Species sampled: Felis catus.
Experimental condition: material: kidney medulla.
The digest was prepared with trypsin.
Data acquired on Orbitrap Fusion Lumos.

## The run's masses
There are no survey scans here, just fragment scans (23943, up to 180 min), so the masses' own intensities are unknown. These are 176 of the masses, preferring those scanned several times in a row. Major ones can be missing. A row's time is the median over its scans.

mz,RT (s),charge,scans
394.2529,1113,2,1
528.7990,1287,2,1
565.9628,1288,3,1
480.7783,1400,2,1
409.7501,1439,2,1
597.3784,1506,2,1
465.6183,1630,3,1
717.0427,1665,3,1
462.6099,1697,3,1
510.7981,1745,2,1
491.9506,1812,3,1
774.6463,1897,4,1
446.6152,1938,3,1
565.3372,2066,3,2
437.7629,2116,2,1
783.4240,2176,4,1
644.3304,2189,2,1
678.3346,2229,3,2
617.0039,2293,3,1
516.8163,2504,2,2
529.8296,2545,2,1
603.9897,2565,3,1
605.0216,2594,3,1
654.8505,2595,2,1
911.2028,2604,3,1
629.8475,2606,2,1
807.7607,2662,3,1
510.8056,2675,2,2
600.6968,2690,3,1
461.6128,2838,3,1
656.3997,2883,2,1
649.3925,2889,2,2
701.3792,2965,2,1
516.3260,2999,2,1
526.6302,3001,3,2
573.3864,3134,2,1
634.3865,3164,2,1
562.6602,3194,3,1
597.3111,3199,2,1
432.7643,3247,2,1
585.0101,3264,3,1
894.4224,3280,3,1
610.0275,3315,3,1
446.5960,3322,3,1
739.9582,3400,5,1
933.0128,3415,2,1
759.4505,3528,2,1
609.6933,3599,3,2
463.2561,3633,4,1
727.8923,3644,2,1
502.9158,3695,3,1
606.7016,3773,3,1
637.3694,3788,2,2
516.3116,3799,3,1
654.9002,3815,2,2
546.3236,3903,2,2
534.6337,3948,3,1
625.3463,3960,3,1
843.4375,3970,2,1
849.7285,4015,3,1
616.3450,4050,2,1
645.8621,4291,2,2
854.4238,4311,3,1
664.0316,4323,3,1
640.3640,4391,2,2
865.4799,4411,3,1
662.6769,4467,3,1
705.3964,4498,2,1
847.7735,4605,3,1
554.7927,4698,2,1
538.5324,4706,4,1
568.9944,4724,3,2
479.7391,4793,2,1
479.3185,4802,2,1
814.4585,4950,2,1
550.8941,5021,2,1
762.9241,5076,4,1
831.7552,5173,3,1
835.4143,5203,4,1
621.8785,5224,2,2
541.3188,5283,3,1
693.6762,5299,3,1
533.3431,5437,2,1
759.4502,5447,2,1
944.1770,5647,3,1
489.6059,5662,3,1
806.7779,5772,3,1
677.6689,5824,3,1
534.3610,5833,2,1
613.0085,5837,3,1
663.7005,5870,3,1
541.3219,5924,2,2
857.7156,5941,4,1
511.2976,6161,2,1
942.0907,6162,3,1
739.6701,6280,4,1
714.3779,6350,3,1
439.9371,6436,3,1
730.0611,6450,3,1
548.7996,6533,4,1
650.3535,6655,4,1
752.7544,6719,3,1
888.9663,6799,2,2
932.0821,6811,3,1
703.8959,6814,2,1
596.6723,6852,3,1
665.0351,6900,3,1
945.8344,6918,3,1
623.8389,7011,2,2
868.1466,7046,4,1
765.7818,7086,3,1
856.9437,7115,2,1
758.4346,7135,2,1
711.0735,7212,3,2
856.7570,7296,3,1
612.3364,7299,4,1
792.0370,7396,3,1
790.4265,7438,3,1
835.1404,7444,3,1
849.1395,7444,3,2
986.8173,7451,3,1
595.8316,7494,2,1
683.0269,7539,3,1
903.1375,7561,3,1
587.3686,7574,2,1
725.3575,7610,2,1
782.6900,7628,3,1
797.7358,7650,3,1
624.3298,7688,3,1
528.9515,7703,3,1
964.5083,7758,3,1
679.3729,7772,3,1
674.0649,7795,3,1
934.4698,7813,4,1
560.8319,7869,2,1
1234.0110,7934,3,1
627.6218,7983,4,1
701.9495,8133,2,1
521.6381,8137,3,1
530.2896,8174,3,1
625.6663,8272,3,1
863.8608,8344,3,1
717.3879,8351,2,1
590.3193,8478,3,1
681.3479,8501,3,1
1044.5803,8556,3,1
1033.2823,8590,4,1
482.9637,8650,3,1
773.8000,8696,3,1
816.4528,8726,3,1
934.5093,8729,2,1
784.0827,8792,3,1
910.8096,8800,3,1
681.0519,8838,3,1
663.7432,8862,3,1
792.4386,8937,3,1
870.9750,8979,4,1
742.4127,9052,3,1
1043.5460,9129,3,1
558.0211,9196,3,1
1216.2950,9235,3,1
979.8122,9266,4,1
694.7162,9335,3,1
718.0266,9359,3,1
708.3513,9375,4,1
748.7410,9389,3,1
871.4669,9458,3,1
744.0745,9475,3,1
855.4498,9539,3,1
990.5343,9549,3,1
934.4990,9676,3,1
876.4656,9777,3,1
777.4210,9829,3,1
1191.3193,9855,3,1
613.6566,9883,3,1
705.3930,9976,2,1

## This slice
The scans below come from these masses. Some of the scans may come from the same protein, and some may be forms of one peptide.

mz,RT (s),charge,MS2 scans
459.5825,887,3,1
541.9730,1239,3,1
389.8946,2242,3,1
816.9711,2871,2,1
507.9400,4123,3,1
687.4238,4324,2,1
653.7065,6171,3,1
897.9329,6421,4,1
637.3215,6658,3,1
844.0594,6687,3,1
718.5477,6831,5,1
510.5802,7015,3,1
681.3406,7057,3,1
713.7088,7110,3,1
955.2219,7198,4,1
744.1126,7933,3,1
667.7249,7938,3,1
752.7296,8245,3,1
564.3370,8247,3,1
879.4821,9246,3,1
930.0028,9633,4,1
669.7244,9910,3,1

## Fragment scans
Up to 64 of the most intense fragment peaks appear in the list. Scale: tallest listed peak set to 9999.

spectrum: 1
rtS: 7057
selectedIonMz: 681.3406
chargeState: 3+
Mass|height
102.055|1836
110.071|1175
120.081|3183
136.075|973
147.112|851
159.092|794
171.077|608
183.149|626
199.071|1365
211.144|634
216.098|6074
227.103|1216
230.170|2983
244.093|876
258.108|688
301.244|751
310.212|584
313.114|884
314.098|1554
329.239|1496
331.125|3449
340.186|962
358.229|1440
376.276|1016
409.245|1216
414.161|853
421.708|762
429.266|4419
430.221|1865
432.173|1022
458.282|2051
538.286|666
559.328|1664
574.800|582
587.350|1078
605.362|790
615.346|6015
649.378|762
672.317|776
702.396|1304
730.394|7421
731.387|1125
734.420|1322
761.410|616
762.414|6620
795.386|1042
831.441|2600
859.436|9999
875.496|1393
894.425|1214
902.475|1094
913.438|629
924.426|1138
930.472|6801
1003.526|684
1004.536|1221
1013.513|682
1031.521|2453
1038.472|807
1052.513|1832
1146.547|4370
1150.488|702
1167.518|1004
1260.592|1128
What each peak is: 730.394: b5; 859.436: b6 +E; 930.472: b7 +A; 1031.521: b8 +T; 913.438: b7-NH3; 1013.513: b8-H2O; 702.396: a5; 831.441: a6; 902.475: a7; 1003.526: a8; 102.055: immonium E; 120.081: immonium F; 230.170: whole tag; 1004.536: a8 isotope
Best candidate: (+229.16)-NSGELEATSSFLESGQR isolated at M+1, 35% / other, 65%
Source protein: Telomeric repeat-binding factor 2-interacting protein 1 (TERF2IP, A0ABI7W8C4), if the peptide is right

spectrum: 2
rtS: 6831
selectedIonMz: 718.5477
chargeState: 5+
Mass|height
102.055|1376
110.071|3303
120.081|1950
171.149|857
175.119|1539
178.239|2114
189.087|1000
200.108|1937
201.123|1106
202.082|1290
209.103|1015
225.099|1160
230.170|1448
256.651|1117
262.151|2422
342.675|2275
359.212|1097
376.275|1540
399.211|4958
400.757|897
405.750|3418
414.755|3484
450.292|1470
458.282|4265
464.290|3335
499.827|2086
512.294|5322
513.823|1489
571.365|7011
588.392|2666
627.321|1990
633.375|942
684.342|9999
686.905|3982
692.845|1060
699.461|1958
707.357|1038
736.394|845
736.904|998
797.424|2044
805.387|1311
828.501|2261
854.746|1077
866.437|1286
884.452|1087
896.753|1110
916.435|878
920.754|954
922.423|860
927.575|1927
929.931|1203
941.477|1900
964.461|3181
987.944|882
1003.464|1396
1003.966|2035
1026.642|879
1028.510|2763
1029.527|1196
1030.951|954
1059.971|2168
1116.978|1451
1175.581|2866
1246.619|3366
What each peak is: 175.119: y1 +R; 262.151: y2 +S; 399.211: y3 +H; 200.108: y3++; 512.294: y4 +L; 256.651: y4++; 627.321: y5 +D; 684.342: y6 +G; 342.675: y6++; 797.424: y7 +L; 884.452: y8 +S; 941.477: y9 +G; 1028.510: y10 +S; 1175.581: y11 +F; 1246.619: y12 +A; 929.931: y17++; 1030.951: y19++ +SD; 1116.978: y21++ +DG; 699.461: b4; 828.501: b5 +E; 414.755: b5++; 927.575: b6 +V; 464.290: b6++; 1026.642: b7 +V; 513.823: b7++; 736.394: b11++; 1003.464: b16++; 805.387: b20+++; 405.750: b5-H2O++; 102.055: a1; 201.123: a2; 202.082: NS internal; 209.103: HA internal; 225.099: SH internal; 110.071: immonium H; 120.081: immonium F; 230.170: whole tag; 1003.966: b16++ isotope
Best candidate: EVIK(+229.16)EVVNSEDGSDC(+57.02)DLSHAFSGSLGDLHSR, 99%
Source protein: Fibrinogen alpha chain (FGA, A0ABI7Z0H7)

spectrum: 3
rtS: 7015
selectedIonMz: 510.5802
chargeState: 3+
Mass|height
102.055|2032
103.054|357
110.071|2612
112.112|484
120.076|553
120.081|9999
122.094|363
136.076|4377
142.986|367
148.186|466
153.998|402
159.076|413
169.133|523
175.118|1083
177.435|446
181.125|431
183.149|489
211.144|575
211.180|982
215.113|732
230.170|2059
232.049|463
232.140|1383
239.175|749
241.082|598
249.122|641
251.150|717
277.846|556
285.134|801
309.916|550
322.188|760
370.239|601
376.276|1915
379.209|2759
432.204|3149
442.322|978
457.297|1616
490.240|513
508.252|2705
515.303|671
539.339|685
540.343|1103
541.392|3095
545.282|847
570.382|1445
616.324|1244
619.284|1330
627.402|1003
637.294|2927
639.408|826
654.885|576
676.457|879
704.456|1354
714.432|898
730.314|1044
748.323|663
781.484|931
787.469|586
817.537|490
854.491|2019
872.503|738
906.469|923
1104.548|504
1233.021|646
What each peak is: none made
Best candidate: unidentified

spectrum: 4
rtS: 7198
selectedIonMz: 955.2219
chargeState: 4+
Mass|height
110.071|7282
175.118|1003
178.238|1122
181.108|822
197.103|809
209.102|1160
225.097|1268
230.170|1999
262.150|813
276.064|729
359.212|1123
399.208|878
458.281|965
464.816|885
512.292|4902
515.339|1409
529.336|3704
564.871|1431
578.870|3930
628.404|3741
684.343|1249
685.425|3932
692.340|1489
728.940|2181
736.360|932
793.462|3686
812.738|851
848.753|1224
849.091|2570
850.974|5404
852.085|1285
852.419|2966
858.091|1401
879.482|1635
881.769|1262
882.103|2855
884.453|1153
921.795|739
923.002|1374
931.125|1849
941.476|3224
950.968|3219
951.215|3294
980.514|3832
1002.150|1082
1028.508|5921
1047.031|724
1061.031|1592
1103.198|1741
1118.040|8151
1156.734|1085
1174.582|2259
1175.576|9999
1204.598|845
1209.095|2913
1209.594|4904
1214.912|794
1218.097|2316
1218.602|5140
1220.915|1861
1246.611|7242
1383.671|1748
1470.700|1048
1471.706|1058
Compared with scan 2, the neutral mass is about 229.16 Da heavier. The peaks in common include that scan's y3, y4, y6, y8, y9, y10, y11 and y12. Moved by the same mass, divided by the ion's charge: that scan's b5++ to 529.336, b6 to 1156.734, b6++ to 578.870, b7++ to 628.404, b11++ to 850.974.
What each peak is: 175.118: y1 +R; 262.150: y2 +S; 399.208: y3 +H; 512.292: y4 +L; 684.343: y6 +GD; 884.453: y8 +SL; 941.476: y9 +G; 1028.508: y10 +S; 1175.576: y11 +F; 1246.611: y12 +A; 1383.671: y13 +H; 692.340: y13++; 1470.700: y14 +S; 359.212: b1 +(+229.16)-E; 458.281: b2 +V; 464.816: b4++ +IK(+229.16); 529.336: b5++ +E; 1156.734: b6 +V; 578.870: b6++; 628.404: b7++ +V; 685.425: b8++ +N; 728.940: b9++ +S; 793.462: b10++ +E; 850.974: b11++ +D; 879.482: b12++ +G; 923.002: b13++ +S; 980.514: b14++ +D; 1118.040: b16++ +C(+57.02)D; 1174.582: b17++ +L; 1218.097: b18++ +S; 858.091: b19+++ +H; 881.769: b20+++ +A; 1209.095: b18-H2O++; 1209.594: b18-NH3++; 950.968: p-NH3++++; 181.108: HA-CO internal; 197.103: SH-CO internal; 209.102: HA internal; 225.097: SH internal; 276.064: DC(+57.02) internal; 110.071: immonium H; 230.170: whole tag; 882.103: b20+++ isotope; 951.215: p-NH3++++ isotope; 1218.602: b18++ isotope; 1471.706: y14 isotope
Best candidate: (+229.16)-EVIK(+229.16)EVVNSEDGSDC(+57.02)DLSHAFSGSLGDLHSR, 99%
Source protein: Fibrinogen alpha chain (FGA, A0ABI7Z0H7)

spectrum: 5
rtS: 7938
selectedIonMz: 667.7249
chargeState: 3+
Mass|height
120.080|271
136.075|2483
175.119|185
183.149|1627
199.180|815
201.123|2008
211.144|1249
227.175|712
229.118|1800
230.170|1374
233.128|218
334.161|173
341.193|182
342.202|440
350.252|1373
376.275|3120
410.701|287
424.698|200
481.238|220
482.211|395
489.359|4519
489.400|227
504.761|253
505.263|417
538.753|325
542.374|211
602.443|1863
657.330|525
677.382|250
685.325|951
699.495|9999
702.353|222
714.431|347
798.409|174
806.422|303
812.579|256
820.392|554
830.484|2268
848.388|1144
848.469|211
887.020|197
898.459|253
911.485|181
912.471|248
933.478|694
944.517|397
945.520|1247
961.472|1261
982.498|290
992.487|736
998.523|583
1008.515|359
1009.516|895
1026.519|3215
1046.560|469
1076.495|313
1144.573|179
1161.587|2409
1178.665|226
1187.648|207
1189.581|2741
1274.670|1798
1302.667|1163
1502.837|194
What each peak is: 376.275: y1 +K(+229.16); 489.359: y2 +L; 602.443: y3 +L; 699.495: y4 +P; 350.252: y4++; 812.579: y5 +L; 830.484: y12++; 887.020: y13++ +L; 229.118: b2 +DL; 342.202: b3 +L; 898.459: b8; 1026.519: b9 +Q; 1189.581: b10 +Y; 1302.667: b11 +L; 1008.515: b9-H2O; 504.761: b9-H2O++; 201.123: a2; 998.523: a9; 1161.587: a10; 1274.670: a11; 183.149: LP-CO internal; 199.180: LL-CO internal; 211.144: LP internal; 227.175: LL internal; 341.193: PSR internal; 685.325: PSRDTQ internal; 136.075: immonium Y; 230.170: whole tag
Best candidate: DLLPSRDTQYLPLLK(+229.16), 99%
Source protein: Fibrinogen alpha chain (FGA, A0ABI7Z0H7)

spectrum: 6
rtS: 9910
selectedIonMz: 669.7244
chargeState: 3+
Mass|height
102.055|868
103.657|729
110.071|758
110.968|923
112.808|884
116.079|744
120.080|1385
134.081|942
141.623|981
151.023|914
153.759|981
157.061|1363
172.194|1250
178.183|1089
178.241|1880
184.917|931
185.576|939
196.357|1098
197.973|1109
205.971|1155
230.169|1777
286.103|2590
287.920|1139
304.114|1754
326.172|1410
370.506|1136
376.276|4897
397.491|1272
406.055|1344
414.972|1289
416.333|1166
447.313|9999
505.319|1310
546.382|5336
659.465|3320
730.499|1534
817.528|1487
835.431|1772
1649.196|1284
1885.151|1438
What each peak is: none made
Best candidate: unknown

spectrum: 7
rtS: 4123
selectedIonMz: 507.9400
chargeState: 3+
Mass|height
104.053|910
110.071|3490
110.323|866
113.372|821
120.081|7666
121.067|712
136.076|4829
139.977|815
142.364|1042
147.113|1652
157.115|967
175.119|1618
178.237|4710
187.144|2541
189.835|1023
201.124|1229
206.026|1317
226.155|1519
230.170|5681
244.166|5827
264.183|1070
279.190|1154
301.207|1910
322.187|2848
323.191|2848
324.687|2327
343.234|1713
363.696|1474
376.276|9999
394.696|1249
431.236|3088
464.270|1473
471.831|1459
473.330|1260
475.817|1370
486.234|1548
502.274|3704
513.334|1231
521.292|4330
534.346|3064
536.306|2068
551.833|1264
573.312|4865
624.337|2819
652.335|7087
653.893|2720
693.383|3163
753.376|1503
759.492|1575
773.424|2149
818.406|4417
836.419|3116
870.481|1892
What each peak is: 175.119: y1 +R; 431.236: y4 +AGQ; 502.274: y5 +A; 573.312: y6 +A; 773.424: y8 +SL; 870.481: y9 +P; 301.207: b1 +(+229.16)-A; 464.270: b2 +Y; 521.292: b3 +G; 652.335: b4 +M; 836.419: b6 +PS; 818.406: b6-H2O; 624.337: a4; 104.053: immonium M; 136.076: immonium Y; 230.170: whole tag
Best candidate: (+229.16)-AYGMPSLAAAGQR, 99%
Source protein: Adenosine deaminase (ADA, A0ABI7YI20)

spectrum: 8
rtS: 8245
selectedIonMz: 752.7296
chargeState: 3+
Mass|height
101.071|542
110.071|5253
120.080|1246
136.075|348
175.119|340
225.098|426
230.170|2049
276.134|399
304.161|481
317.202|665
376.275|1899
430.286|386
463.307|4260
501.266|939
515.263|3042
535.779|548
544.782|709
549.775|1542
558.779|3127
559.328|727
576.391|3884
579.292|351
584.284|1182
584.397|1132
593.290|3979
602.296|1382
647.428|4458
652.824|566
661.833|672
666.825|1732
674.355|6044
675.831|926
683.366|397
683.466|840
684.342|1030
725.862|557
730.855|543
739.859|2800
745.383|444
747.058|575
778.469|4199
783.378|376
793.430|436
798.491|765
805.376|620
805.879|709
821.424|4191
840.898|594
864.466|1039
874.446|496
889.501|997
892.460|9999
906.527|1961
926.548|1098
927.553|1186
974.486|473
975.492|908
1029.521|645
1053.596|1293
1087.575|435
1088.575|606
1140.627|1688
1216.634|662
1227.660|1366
What each peak is: 376.275: y1 +K(+229.16); 463.307: y2 +S; 576.391: y3 +L; 647.428: y4 +A; 778.469: y5 +M; 906.527: y6 +Q; 1053.596: y7 +F; 1140.627: y8 +S; 1227.660: y9 +S; 317.202: b1 +(+229.16)-S; 430.286: b2 +I; 559.328: b3 +E; 674.355: b4 +D; 821.424: b5 +F; 892.460: b6 +A; 1029.521: b7 +H; 515.263: b7++; 558.779: b8++ +S; 602.296: b9++ +S; 675.831: b10++ +F; 739.859: b11++ +Q; 805.376: b12++ +M; 840.898: b13++ +A; 889.501: y6-NH3; 874.446: b6-H2O; 549.775: b8-H2O++; 593.290: b9-H2O++; 666.825: b10-H2O++; 730.855: b11-H2O++; 793.430: a5; 864.466: a6; 747.058: p-NH3+++; 225.098: HS internal; 276.134: FQ internal; 101.071: immonium Q; 110.071: immonium H; 120.080: immonium F; 230.170: whole tag; 805.879: b12++ isotope
Best candidate: (+229.16)-SIEDFAHSSFQMALSK(+229.16), 99%
Source protein: Isocitrate dehydrogenase [NADP] (IDH1, A0ABI7YFB6)
Likely interfering peptide: (+229.16)-IIGAVDQIQLTQAQLEER (3+, m/z 752.09): 175.119: y1; 304.161: y2; 584.397: b4; 683.466: b5; 745.383: y6; 798.491: b6; 926.548: b7; 974.486: y8; 1087.575: y9

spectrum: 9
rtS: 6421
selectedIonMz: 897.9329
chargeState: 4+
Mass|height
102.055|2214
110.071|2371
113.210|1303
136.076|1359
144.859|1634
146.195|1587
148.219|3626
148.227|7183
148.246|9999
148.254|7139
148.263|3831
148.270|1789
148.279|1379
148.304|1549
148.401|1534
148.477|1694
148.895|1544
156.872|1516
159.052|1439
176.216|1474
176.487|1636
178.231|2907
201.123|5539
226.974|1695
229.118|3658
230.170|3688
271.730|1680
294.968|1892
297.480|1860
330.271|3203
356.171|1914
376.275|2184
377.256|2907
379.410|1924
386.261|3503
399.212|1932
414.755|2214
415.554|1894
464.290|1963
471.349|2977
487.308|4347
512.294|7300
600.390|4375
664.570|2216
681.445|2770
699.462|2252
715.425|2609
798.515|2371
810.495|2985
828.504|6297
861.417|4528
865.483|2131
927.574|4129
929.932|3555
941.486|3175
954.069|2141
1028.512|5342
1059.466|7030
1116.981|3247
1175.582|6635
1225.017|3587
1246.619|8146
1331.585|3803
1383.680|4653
Same neutral mass as scan 2, at another charge, but 7 min earlier. Recurring here: scan 2's y3, y4, y9, y10, y11, y12, y17++ and y21++.
What each peak is: 399.212: y3 +HSR; 512.294: y4 +L; 941.486: y9; 1028.512: y10 +S; 1175.582: y11 +F; 1246.619: y12 +A; 1383.680: y13 +H; 929.932: y17++; 1059.466: y20++ +GSD; 1116.981: y21++ +D; 1225.017: y23++ +SE; 1331.585: y25++ +VN; 229.118: b2 +EV; 699.462: b4 +IK(+229.16); 828.504: b5 +E; 414.755: b5++; 927.574: b6 +V; 464.290: b6++; 681.445: b4-H2O; 810.495: b5-H2O; 102.055: a1; 201.123: a2; 356.171: HAF internal; 471.349: IK(+229.16) internal; 487.308: K(+229.16)E internal; 600.390: IK(+229.16)E internal; 110.071: immonium H; 230.170: whole tag
Best candidate: EVIK(+229.16)EVVNSEDGSDC(+57.02)DLSHAFSGSLGDLHSR, 99%
Source protein: Fibrinogen alpha chain (FGA, A0ABI7Z0H7)

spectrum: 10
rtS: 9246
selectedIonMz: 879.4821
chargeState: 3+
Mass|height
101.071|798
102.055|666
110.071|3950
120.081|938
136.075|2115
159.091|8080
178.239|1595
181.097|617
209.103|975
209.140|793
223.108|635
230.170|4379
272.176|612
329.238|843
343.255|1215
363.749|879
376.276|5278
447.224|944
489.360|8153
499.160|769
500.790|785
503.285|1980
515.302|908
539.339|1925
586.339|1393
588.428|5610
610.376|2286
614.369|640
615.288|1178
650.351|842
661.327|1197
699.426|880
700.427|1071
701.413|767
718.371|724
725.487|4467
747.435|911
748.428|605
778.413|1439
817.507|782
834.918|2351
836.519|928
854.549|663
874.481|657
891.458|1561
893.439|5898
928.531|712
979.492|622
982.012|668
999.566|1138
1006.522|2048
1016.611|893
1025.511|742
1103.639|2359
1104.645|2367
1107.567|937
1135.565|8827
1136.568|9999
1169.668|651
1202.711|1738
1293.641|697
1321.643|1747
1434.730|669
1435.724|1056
What each peak is: 376.276: y1 +K(+229.16); 489.360: y2 +L; 588.428: y3 +V; 725.487: y4 +H; 1016.611: y6 +YQ; 1103.639: y7 +S; 1202.711: y8 +V; 343.255: b1 +(+229.16)-L; 503.285: b2 +C(+57.02); 650.351: b3 +F; 778.413: b4 +Q; 893.439: b5 +D; 1006.522: b6 +L; 1135.565: b7 +E; 1321.643: b8 +W; 1434.730: b9 +L; 836.519: y5-NH3; 1107.567: a7; 101.071: immonium Q; 102.055: immonium E; 110.071: immonium H; 120.081: immonium F; 136.075: immonium Y; 159.091: immonium W; 230.170: whole tag; 1104.645: y7 isotope; 1136.568: b7 isotope; 1435.724: b9 isotope
Best candidate: (+229.16)-LC(+57.02)FQDLEWLVSYQHVLK(+229.16), 99%
Source protein: Carboxylesterase 5A (CES5A, Q8I034)
Likely interfering peptide: (+229.16)-VADALTQAVAHMDDLPTAMSALSDLHAYK(+229.16) (4+, m/z 879.21): 515.302: b3; 539.339: y2; 586.339: b4; 610.376: y3; 699.426: b5; 747.435: y4; 928.531: b7; 999.566: b8; 1169.668: b10

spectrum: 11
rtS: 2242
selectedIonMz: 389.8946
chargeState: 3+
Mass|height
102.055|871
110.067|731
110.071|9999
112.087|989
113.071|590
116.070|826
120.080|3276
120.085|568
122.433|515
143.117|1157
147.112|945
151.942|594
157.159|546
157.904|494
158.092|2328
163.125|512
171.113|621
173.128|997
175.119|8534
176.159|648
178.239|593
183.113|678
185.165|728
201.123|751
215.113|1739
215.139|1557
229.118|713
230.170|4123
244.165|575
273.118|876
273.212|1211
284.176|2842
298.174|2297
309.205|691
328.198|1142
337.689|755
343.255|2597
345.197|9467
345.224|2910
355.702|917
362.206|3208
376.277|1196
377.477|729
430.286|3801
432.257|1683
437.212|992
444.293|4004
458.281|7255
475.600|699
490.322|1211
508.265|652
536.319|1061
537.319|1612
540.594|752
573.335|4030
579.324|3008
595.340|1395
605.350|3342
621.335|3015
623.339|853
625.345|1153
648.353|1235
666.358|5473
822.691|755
What each peak is: 175.119: y1 +R; 345.224: y3 +LG; 444.293: y4 +V; 573.335: y5 +E; 355.702: y6++ +H; 345.197: b1 +(+229.16)-D; 458.281: b2 +L; 595.340: b3 +H; 298.174: b3++; 158.092: y1-NH3; 215.113: y2-NH3; 328.198: y3-NH3; 430.286: a2; 143.117: LG-CO internal; 171.113: LG internal; 201.123: EV-CO internal; 229.118: EV internal; 102.055: immonium E; 110.071: immonium H; 112.087: immonium R-NH3; 230.170: whole tag
Best candidate: (+229.16)-DLHEVLGR, 99%
Source protein: Insulin-like growth factor-binding protein 1 (IGFBP1, A0ABI7X2I0)

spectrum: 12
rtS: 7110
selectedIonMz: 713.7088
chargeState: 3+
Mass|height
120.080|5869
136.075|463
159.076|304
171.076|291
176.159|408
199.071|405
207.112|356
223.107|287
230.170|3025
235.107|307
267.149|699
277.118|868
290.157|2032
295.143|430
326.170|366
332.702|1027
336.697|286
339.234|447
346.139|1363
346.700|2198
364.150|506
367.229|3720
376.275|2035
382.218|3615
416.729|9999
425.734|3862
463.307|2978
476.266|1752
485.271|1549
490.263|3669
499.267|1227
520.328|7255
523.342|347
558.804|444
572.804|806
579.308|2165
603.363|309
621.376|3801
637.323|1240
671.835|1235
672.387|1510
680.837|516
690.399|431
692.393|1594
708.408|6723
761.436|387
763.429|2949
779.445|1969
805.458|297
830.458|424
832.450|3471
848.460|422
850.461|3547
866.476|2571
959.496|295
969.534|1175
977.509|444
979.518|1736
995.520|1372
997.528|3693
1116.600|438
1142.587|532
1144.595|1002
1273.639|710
What each peak is: 376.275: y1 +K(+229.16); 463.307: y2 +S; 520.328: y3 +G; 621.376: y4 +T; 708.408: y5 +S; 779.445: y6 +A; 866.476: y7 +S; 995.520: y8 +E; 1142.587: y9 +F; 367.229: b1 +(+229.16)-H; 579.308: b3 +PD; 290.157: b3++; 692.393: b4 +L; 346.700: b4++; 763.429: b5 +A; 382.218: b5++; 850.461: b6 +S; 425.734: b6++; 997.528: b7 +F; 499.267: b7++; 1144.595: b8 +F; 572.804: b8++; 1273.639: b9 +E; 637.323: b9++; 680.837: b10++ +S; 603.363: y4-H2O; 690.399: y5-H2O; 761.436: y6-H2O; 848.460: y7-H2O; 977.509: y8-H2O; 832.450: b6-H2O; 416.729: b6-H2O++; 979.518: b7-H2O; 490.263: b7-H2O++; 671.835: b10-H2O++; 339.234: a1; 969.534: a7; 1116.600: a8; 159.076: AS internal; 207.112: SF-CO internal; 235.107: SF internal; 267.149: FF-CO internal; 277.118: FE internal; 295.143: FF internal; 326.170: PDL internal; 346.139: FES-H2O internal; 364.150: FES internal; 120.080: immonium F; 230.170: whole tag
Best candidate: (+229.16)-HPDLASFFESASTGSK(+229.16), 99%
Source protein: Fibrinogen alpha chain (FGA, A0ABI7Z0H7)

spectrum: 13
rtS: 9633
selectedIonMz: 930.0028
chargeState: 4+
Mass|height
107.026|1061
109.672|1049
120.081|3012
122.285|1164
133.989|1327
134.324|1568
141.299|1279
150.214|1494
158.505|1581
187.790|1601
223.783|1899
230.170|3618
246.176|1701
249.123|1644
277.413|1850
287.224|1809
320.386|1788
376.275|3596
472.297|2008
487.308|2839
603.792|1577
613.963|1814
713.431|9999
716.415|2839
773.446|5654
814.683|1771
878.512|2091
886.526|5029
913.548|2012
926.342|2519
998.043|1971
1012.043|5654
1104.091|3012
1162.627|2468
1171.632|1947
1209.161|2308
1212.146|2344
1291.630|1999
What each peak is: 713.431: y7; 913.548: y9 +SI; 1171.632: y11 +EE; 1212.146: y20++; 472.297: b2 +(+229.16)-EL; 716.415: b4 +LM; 773.446: b5 +G; 886.526: b6 +I; 1162.627: b8 +FE; 1012.043: b13++; 1104.091: b15++ +PS; 1209.161: b17++ +PI; 487.308: EK(+229.16) internal; 120.081: immonium F; 230.170: whole tag
Best candidate: (+229.16)-ELLMGIFEMGWEK(+229.16)PSPIQEESIPIALSGR isolated at M+1, 90%
Source protein: RNA helicase (DDX6, A0ABI7XQP8)

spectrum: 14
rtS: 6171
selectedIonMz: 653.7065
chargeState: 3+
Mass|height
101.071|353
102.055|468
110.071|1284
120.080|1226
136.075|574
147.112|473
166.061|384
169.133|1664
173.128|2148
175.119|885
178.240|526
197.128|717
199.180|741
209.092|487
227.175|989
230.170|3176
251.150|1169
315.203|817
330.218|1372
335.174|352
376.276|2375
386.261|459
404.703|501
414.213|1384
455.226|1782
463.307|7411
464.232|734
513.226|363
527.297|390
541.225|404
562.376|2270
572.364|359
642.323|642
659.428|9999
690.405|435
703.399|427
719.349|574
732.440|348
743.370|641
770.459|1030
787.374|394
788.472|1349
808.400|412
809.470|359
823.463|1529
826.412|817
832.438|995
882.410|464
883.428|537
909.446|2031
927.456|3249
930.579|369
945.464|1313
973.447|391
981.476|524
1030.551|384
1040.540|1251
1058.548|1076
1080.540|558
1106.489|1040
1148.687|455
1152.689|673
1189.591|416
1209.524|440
What each peak is: 376.276: y1 +K(+229.16); 463.307: y2 +S; 562.376: y3 +V; 659.428: y4 +P; 330.218: y4++; 788.472: y5 +E; 251.150: b2 +IH; 414.213: b3 +Y; 527.297: b4 +L; 642.323: b5 +D; 743.370: b6 +T; 945.464: b8 +TT; 1058.548: b9 +L; 770.459: y5-H2O; 826.412: b7-H2O; 927.456: b8-H2O; 464.232: b8-H2O++; 1040.540: b9-H2O; 1030.551: a9; 169.133: PV-CO internal; 197.128: PV internal; 199.180: LI-CO internal; 227.175: LI internal; 102.055: immonium E; 110.071: immonium H; 136.075: immonium Y; 230.170: whole tag
Best candidate: IHYLDTTTLIEPVSK(+229.16), 99%
Source protein: Adapter molecule crk (CRK, A0ABI8AMH7)

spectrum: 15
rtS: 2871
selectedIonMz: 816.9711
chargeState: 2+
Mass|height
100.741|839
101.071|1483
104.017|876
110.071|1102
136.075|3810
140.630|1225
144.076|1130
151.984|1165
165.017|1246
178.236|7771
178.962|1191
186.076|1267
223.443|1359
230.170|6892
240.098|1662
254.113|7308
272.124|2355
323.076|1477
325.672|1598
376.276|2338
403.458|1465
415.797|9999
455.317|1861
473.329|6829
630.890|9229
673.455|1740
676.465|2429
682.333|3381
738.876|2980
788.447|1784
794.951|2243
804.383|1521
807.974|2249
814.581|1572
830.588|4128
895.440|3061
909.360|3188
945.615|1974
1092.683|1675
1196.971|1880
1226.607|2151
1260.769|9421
What each peak is: 376.276: y1 +K(+229.16); 473.329: y2 +P; 830.588: y3 +K(+229.16); 945.615: y4 +D; 1092.683: y5 +F; 1260.769: y7 +PA; 630.890: y7++; 272.124: b2 +(+42.01)-TQ; 455.317: y2-H2O; 254.113: b2-H2O; 807.974: p-H2O++; 788.447: PAFDK(+229.16) internal; 101.071: immonium Q; 230.170: whole tag
Best candidate: (+42.01)-TQTPAFDK(+229.16)PK(+229.16), 99%
Source protein: Adenosine deaminase (ADA, A0ABI7YI20)

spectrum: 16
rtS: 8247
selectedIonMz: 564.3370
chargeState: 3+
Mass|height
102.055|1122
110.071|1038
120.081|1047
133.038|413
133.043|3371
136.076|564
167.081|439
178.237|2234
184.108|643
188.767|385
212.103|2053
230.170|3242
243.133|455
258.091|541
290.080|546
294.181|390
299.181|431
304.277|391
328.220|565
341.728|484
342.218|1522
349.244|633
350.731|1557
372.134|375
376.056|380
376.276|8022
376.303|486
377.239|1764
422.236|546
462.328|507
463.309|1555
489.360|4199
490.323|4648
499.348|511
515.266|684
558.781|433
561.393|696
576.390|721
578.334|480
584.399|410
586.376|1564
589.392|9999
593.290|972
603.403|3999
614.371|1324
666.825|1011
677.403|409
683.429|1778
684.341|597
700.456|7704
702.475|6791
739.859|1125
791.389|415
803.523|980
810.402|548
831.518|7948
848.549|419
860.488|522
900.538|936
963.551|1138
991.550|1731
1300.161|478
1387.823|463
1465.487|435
What each peak is: 376.276: y1 +K(+229.16); 489.360: y2 +L; 603.403: y3 +N; 700.456: y4 +P; 350.731: y4++; 860.488: y5 +C(+57.02); 377.239: b1 +(+229.16)-F; 490.323: b2 +L; 589.392: b3 +V; 702.475: b4 +L; 831.518: b5 +E; 991.550: b6 +C(+57.02); 586.376: y3-NH3; 683.429: y4-NH3; 342.218: y4-NH3++; 422.236: y5-NH3++; 349.244: a1; 462.328: a2; 561.393: a3; 803.523: a5; 963.551: a6; 184.108: PN-CO internal; 212.103: PN internal; 243.133: LE internal; 258.091: C(+57.02)P internal; 290.080: EC(+57.02) internal; 372.134: C(+57.02)PN internal; 102.055: immonium E; 120.081: immonium F; 133.043: immonium C(cam); 230.170: whole tag
Best candidate: (+229.16)-FLVLEC(+57.02)PNLK(+229.16), 99%
Source protein: Oligosaccharyltransferase complex subunit (OSTC, A0ABI7XYV5)

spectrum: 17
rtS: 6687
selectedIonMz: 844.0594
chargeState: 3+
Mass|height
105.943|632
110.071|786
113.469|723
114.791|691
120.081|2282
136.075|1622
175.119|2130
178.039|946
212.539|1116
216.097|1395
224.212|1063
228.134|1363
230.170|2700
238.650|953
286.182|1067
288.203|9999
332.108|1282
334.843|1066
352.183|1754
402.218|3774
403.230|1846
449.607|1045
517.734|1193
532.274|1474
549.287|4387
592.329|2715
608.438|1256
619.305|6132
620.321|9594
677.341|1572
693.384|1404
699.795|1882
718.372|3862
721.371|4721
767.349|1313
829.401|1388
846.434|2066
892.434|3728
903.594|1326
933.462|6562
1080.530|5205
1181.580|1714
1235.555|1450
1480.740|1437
What each peak is: 175.119: y1 +R; 288.203: y2 +L; 403.230: y3 +D; 532.274: y4 +E; 619.305: y5 +S; 718.372: y6 +V; 846.434: y7 +Q; 933.462: y8 +S; 1080.530: y9 +F; 1181.580: y10 +T; 402.218: b2 +(+229.16)-GD; 549.287: b3 +F; 620.321: b4 +A; 721.371: b5 +T; 892.434: b7 +GN; 1235.555: b10 +NND; 829.401: y7-NH3; 592.329: a4; 216.097: NT internal; 228.134: QV internal; 332.108: SED internal; 120.081: immonium F; 230.170: whole tag
Best candidate: (+229.16)-GDFATGNNNDNTFSQVSEDLR, 99%
Source protein: Fibrinogen alpha chain (FGA, A0ABI7Z0H7)

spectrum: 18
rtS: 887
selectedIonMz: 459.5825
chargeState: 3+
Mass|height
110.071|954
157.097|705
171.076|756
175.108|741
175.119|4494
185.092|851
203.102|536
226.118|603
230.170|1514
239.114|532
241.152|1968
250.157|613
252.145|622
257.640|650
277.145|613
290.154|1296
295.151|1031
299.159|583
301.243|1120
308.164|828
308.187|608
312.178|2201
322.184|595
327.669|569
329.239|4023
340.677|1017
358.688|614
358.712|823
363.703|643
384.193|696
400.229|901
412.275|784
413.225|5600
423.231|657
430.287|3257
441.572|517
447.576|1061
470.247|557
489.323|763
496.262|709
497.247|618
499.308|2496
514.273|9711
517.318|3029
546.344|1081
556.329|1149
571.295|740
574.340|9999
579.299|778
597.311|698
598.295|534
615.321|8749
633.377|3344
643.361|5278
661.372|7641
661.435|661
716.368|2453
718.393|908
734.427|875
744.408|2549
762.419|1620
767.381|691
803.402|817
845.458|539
What each peak is: 175.119: y1 +R; 312.178: y2 +H; 413.225: y3 +T; 514.273: y4 +T; 257.640: y4++; 615.321: y5 +T; 308.164: y5++; 716.368: y6 +T; 358.688: y6++; 803.402: y7 +S; 329.239: b1 +(+229.16)-V; 430.287: b2 +T; 517.318: b3 +S; 574.340: b4 +G; 661.372: b5 +S; 762.419: b6 +T; 295.151: y2-NH3; 496.262: y4-H2O; 497.247: y4-NH3; 597.311: y5-H2O; 598.295: y5-NH3; 299.159: y5-H2O++; 412.275: b2-H2O; 499.308: b3-H2O; 556.329: b4-H2O; 643.361: b5-H2O; 744.408: b6-H2O; 845.458: b7-H2O; 301.243: a1; 489.323: a3; 546.344: a4; 633.377: a5; 734.427: a6; 175.108: TT-CO internal; 185.092: TT-H2O internal; 203.102: TT internal; 239.114: TH internal; 110.071: immonium H; 230.170: whole tag
Best candidate: (+229.16)-VTSGSTTTTHR, 99%
Source protein: Fibrinogen alpha chain (FGA, A0ABI7Z0H7)

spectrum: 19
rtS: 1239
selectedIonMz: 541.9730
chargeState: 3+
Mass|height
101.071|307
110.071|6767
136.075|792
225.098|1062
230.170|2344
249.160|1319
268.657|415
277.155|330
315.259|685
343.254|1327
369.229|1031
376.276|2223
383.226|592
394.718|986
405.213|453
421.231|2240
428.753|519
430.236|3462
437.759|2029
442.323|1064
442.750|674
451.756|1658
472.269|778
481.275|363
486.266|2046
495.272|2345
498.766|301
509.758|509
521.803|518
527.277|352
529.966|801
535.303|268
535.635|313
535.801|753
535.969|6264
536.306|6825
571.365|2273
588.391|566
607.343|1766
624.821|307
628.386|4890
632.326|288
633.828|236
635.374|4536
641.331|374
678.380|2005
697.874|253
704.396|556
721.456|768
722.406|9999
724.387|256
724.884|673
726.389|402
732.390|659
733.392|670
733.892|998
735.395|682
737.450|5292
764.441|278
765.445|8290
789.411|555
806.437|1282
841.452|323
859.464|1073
What each peak is: 376.276: y1 +K(+229.16); 536.306: y2 +C(+57.02); 268.657: y2++; 635.374: y3 +V; 722.406: y4 +S; 859.464: y5 +H; 430.236: y5++; 498.766: y6++ +H; 527.277: y7++ +G; 641.331: y9++ +VE; 343.254: b1 +(+229.16)-I; 442.323: b2 +V; 571.365: b3 +E; 628.386: b4 +G; 765.445: b5 +H; 383.226: b5++; 451.756: b6++ +H; 495.272: b7++ +S; 624.821: b9++ +VC(+57.02); 704.396: y4-H2O; 841.452: y5-H2O; 421.231: y5-H2O++; 632.326: y9-H2O++; 442.750: b6-H2O++; 486.266: b7-H2O++; 535.801: b8-H2O++; 315.259: a1; 737.450: a5; 535.969: p-H2O+++; 225.098: HS internal; 110.071: immonium H; 230.170: whole tag
Best candidate: (+229.16)-IVEGHHSVC(+57.02)K(+229.16), 99%
Source protein: Fibrinogen alpha chain (FGA, A0ABI7Z0H7)

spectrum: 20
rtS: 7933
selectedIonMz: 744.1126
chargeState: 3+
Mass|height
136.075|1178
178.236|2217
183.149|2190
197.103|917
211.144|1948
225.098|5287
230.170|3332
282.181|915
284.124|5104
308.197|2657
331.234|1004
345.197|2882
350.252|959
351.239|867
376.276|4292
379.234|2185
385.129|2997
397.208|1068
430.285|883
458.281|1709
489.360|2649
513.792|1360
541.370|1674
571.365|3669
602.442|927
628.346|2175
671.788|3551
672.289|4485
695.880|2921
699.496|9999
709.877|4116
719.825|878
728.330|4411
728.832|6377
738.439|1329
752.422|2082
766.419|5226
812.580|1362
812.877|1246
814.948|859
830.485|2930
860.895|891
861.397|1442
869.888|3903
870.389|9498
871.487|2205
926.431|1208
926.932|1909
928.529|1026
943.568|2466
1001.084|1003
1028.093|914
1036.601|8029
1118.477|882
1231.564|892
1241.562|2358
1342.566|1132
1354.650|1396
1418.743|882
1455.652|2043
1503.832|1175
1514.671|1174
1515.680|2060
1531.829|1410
Against scan 5, the neutral mass is about 229.16 Da heavier. Shared peaks include that scan's y1, y2, y3, y4, y4++, y5 and y12++. Moved by the same mass: that scan's b2 to 458.281, b3 to 571.365, b10 to 1418.743, b11 to 1531.829.
What each peak is: 376.276: y1 +K(+229.16); 489.360: y2 +L; 602.442: y3 +L; 699.496: y4 +P; 350.252: y4++; 812.580: y5 +L; 738.439: y10++; 830.485: y12++ +PS; 943.568: y14++ +LL; 345.197: b1 +(+229.16)-D; 458.281: b2 +L; 571.365: b3 +L; 513.792: b7++; 628.346: b9++ +TQ; 1418.743: b10 +Y; 709.877: b10++; 1531.829: b11 +L; 766.419: b11++; 814.948: b12++ +P; 871.487: b13++ +L; 430.285: a2; 1503.832: a11; 136.075: immonium Y; 230.170: whole tag
Best candidate: (+229.16)-DLLPSRDTQYLPLLK(+229.16), 99%
Source protein: Fibrinogen alpha chain (FGA, A0ABI7Z0H7)

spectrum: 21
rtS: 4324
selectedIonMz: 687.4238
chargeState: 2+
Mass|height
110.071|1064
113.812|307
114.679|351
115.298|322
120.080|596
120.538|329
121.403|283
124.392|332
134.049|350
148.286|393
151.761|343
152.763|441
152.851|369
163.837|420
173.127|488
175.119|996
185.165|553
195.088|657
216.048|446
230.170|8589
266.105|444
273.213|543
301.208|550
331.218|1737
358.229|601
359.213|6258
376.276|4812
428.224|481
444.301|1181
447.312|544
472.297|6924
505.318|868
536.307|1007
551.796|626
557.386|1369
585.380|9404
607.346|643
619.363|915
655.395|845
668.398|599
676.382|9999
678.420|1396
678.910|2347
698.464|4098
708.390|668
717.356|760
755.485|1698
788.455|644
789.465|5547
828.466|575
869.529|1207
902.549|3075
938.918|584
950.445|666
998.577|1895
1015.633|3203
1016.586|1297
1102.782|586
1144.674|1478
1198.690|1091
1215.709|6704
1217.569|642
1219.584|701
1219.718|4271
What each peak is: 376.276: y1 +K(+229.16); 505.318: y2 +E; 619.363: y3 +N; 676.382: y4 +G; 789.465: y5 +I; 902.549: y6 +L; 1015.633: y7 +L; 359.213: b1 +(+229.16)-E; 472.297: b2 +L; 585.380: b3 +L; 698.464: b4 +I; 755.485: b5 +G; 869.529: b6 +N; 998.577: b7 +E; 331.218: a1; 444.301: a2; 557.386: a3; 678.420: p-H2O++; 678.910: p-NH3++; 230.170: whole tag
Best candidate: (+229.16)-ELLIGNEK(+229.16), 99%
Source protein: Fibrinogen alpha chain (FGA, A0ABI7Z0H7)

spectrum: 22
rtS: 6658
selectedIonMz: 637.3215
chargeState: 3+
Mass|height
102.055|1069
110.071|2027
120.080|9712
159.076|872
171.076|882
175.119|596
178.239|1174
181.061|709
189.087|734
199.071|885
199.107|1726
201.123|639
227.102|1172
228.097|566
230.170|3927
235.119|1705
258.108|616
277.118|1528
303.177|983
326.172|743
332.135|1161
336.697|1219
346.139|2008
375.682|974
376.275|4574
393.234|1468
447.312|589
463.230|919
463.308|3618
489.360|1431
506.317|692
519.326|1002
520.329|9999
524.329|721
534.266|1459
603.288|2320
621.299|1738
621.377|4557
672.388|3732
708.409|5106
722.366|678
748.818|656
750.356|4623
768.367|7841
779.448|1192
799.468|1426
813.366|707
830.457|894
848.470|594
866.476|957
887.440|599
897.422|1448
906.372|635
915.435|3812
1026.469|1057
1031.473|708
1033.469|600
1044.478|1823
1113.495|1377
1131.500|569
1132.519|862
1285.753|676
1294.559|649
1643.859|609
Relative to scan 12, the neutral mass is about 229.16 Da lighter. Recurring here: that scan's y1, y2, y3, y4, y5, y6 and y7. Shifted by that mass: scan 12's b4 to 463.230, b5 to 534.266, b6 to 621.299, b7 to 768.367, b8 to 915.435.
What each peak is: 376.275: y1 +K(+229.16); 463.308: y2 +S; 520.329: y3 +G; 621.377: y4 +T; 708.409: y5 +S; 779.448: y6 +A; 866.476: y7 +S; 235.119: b2 +HP; 463.230: b4 +DL; 534.266: b5 +A; 621.299: b6 +S; 768.367: b7 +F; 915.435: b8 +F; 1044.478: b9 +E; 1131.500: b10 +S; 848.470: y7-H2O; 332.135: b3-H2O; 603.288: b6-H2O; 750.356: b7-H2O; 375.682: b7-H2O++; 897.422: b8-H2O; 1026.469: b9-H2O; 1113.495: b10-H2O; 887.440: a8; 159.076: AS internal; 171.076: ST-H2O internal; 189.087: ST internal; 277.118: FE internal; 326.172: PDL internal; 102.055: immonium E; 110.071: immonium H; 120.080: immonium F; 230.170: whole tag
Best candidate: HPDLASFFESASTGSK(+229.16), 99%
Source protein: Fibrinogen alpha chain (FGA, A0ABI7Z0H7)

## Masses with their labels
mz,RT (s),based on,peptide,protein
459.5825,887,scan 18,(+229.16)-VTSGSTTTTHR,FGA
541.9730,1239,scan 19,(+229.16)-IVEGHHSVC(+57.02)K(+229.16),FGA
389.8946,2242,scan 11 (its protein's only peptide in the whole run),(+229.16)-DLHEVLGR,IGFBP1 (rests on one peptide)
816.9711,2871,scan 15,(+42.01)-TQTPAFDK(+229.16)PK(+229.16),ADA
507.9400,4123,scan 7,(+229.16)-AYGMPSLAAAGQR,ADA
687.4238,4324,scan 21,(+229.16)-ELLIGNEK(+229.16),FGA
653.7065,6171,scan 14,IHYLDTTTLIEPVSK(+229.16),CRK
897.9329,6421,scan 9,EVIK(+229.16)EVVNSEDGSDC(+57.02)DLSHAFSGSLGDLHSR,FGA
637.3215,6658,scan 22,HPDLASFFESASTGSK(+229.16),FGA
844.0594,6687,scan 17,(+229.16)-GDFATGNNNDNTFSQVSEDLR,FGA
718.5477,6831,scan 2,EVIK(+229.16)EVVNSEDGSDC(+57.02)DLSHAFSGSLGDLHSR,FGA
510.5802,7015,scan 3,unassigned,-
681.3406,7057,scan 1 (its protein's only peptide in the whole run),(+229.16)-NSGELEATSSFLESGQR isolated at M+1 (only a guess),"TERF2IP, if the peptide is right (rests on one peptide)"
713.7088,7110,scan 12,(+229.16)-HPDLASFFESASTGSK(+229.16),FGA
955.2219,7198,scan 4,(+229.16)-EVIK(+229.16)EVVNSEDGSDC(+57.02)DLSHAFSGSLGDLHSR,FGA
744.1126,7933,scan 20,(+229.16)-DLLPSRDTQYLPLLK(+229.16),FGA
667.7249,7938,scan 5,DLLPSRDTQYLPLLK(+229.16),FGA
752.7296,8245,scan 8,(+229.16)-SIEDFAHSSFQMALSK(+229.16),IDH1
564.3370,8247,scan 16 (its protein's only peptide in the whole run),(+229.16)-FLVLEC(+57.02)PNLK(+229.16),OSTC (rests on one peptide)
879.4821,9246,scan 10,(+229.16)-LC(+57.02)FQDLEWLVSYQHVLK(+229.16),CES5A
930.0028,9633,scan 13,(+229.16)-ELLMGIFEMGWEK(+229.16)PSPIQEESIPIALSGR isolated at M+1,DDX6
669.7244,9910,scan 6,unassigned,-

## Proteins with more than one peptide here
- Scans 2, 4, 5, 9, 12, 17, 18, 19, 20, 21 and 22: 7 peptides of Fibrinogen alpha chain (FGA, A0ABI7Z0H7). These scans cover residues 39-48, 115-135, 211-225, 485-503 and 521-567 of its 901 residues.
- Scans 7 and 15: 2 peptides of Adenosine deaminase (ADA, A0ABI7YI20). These scans cover residues 2-11 and 350-362 of its 363 residues.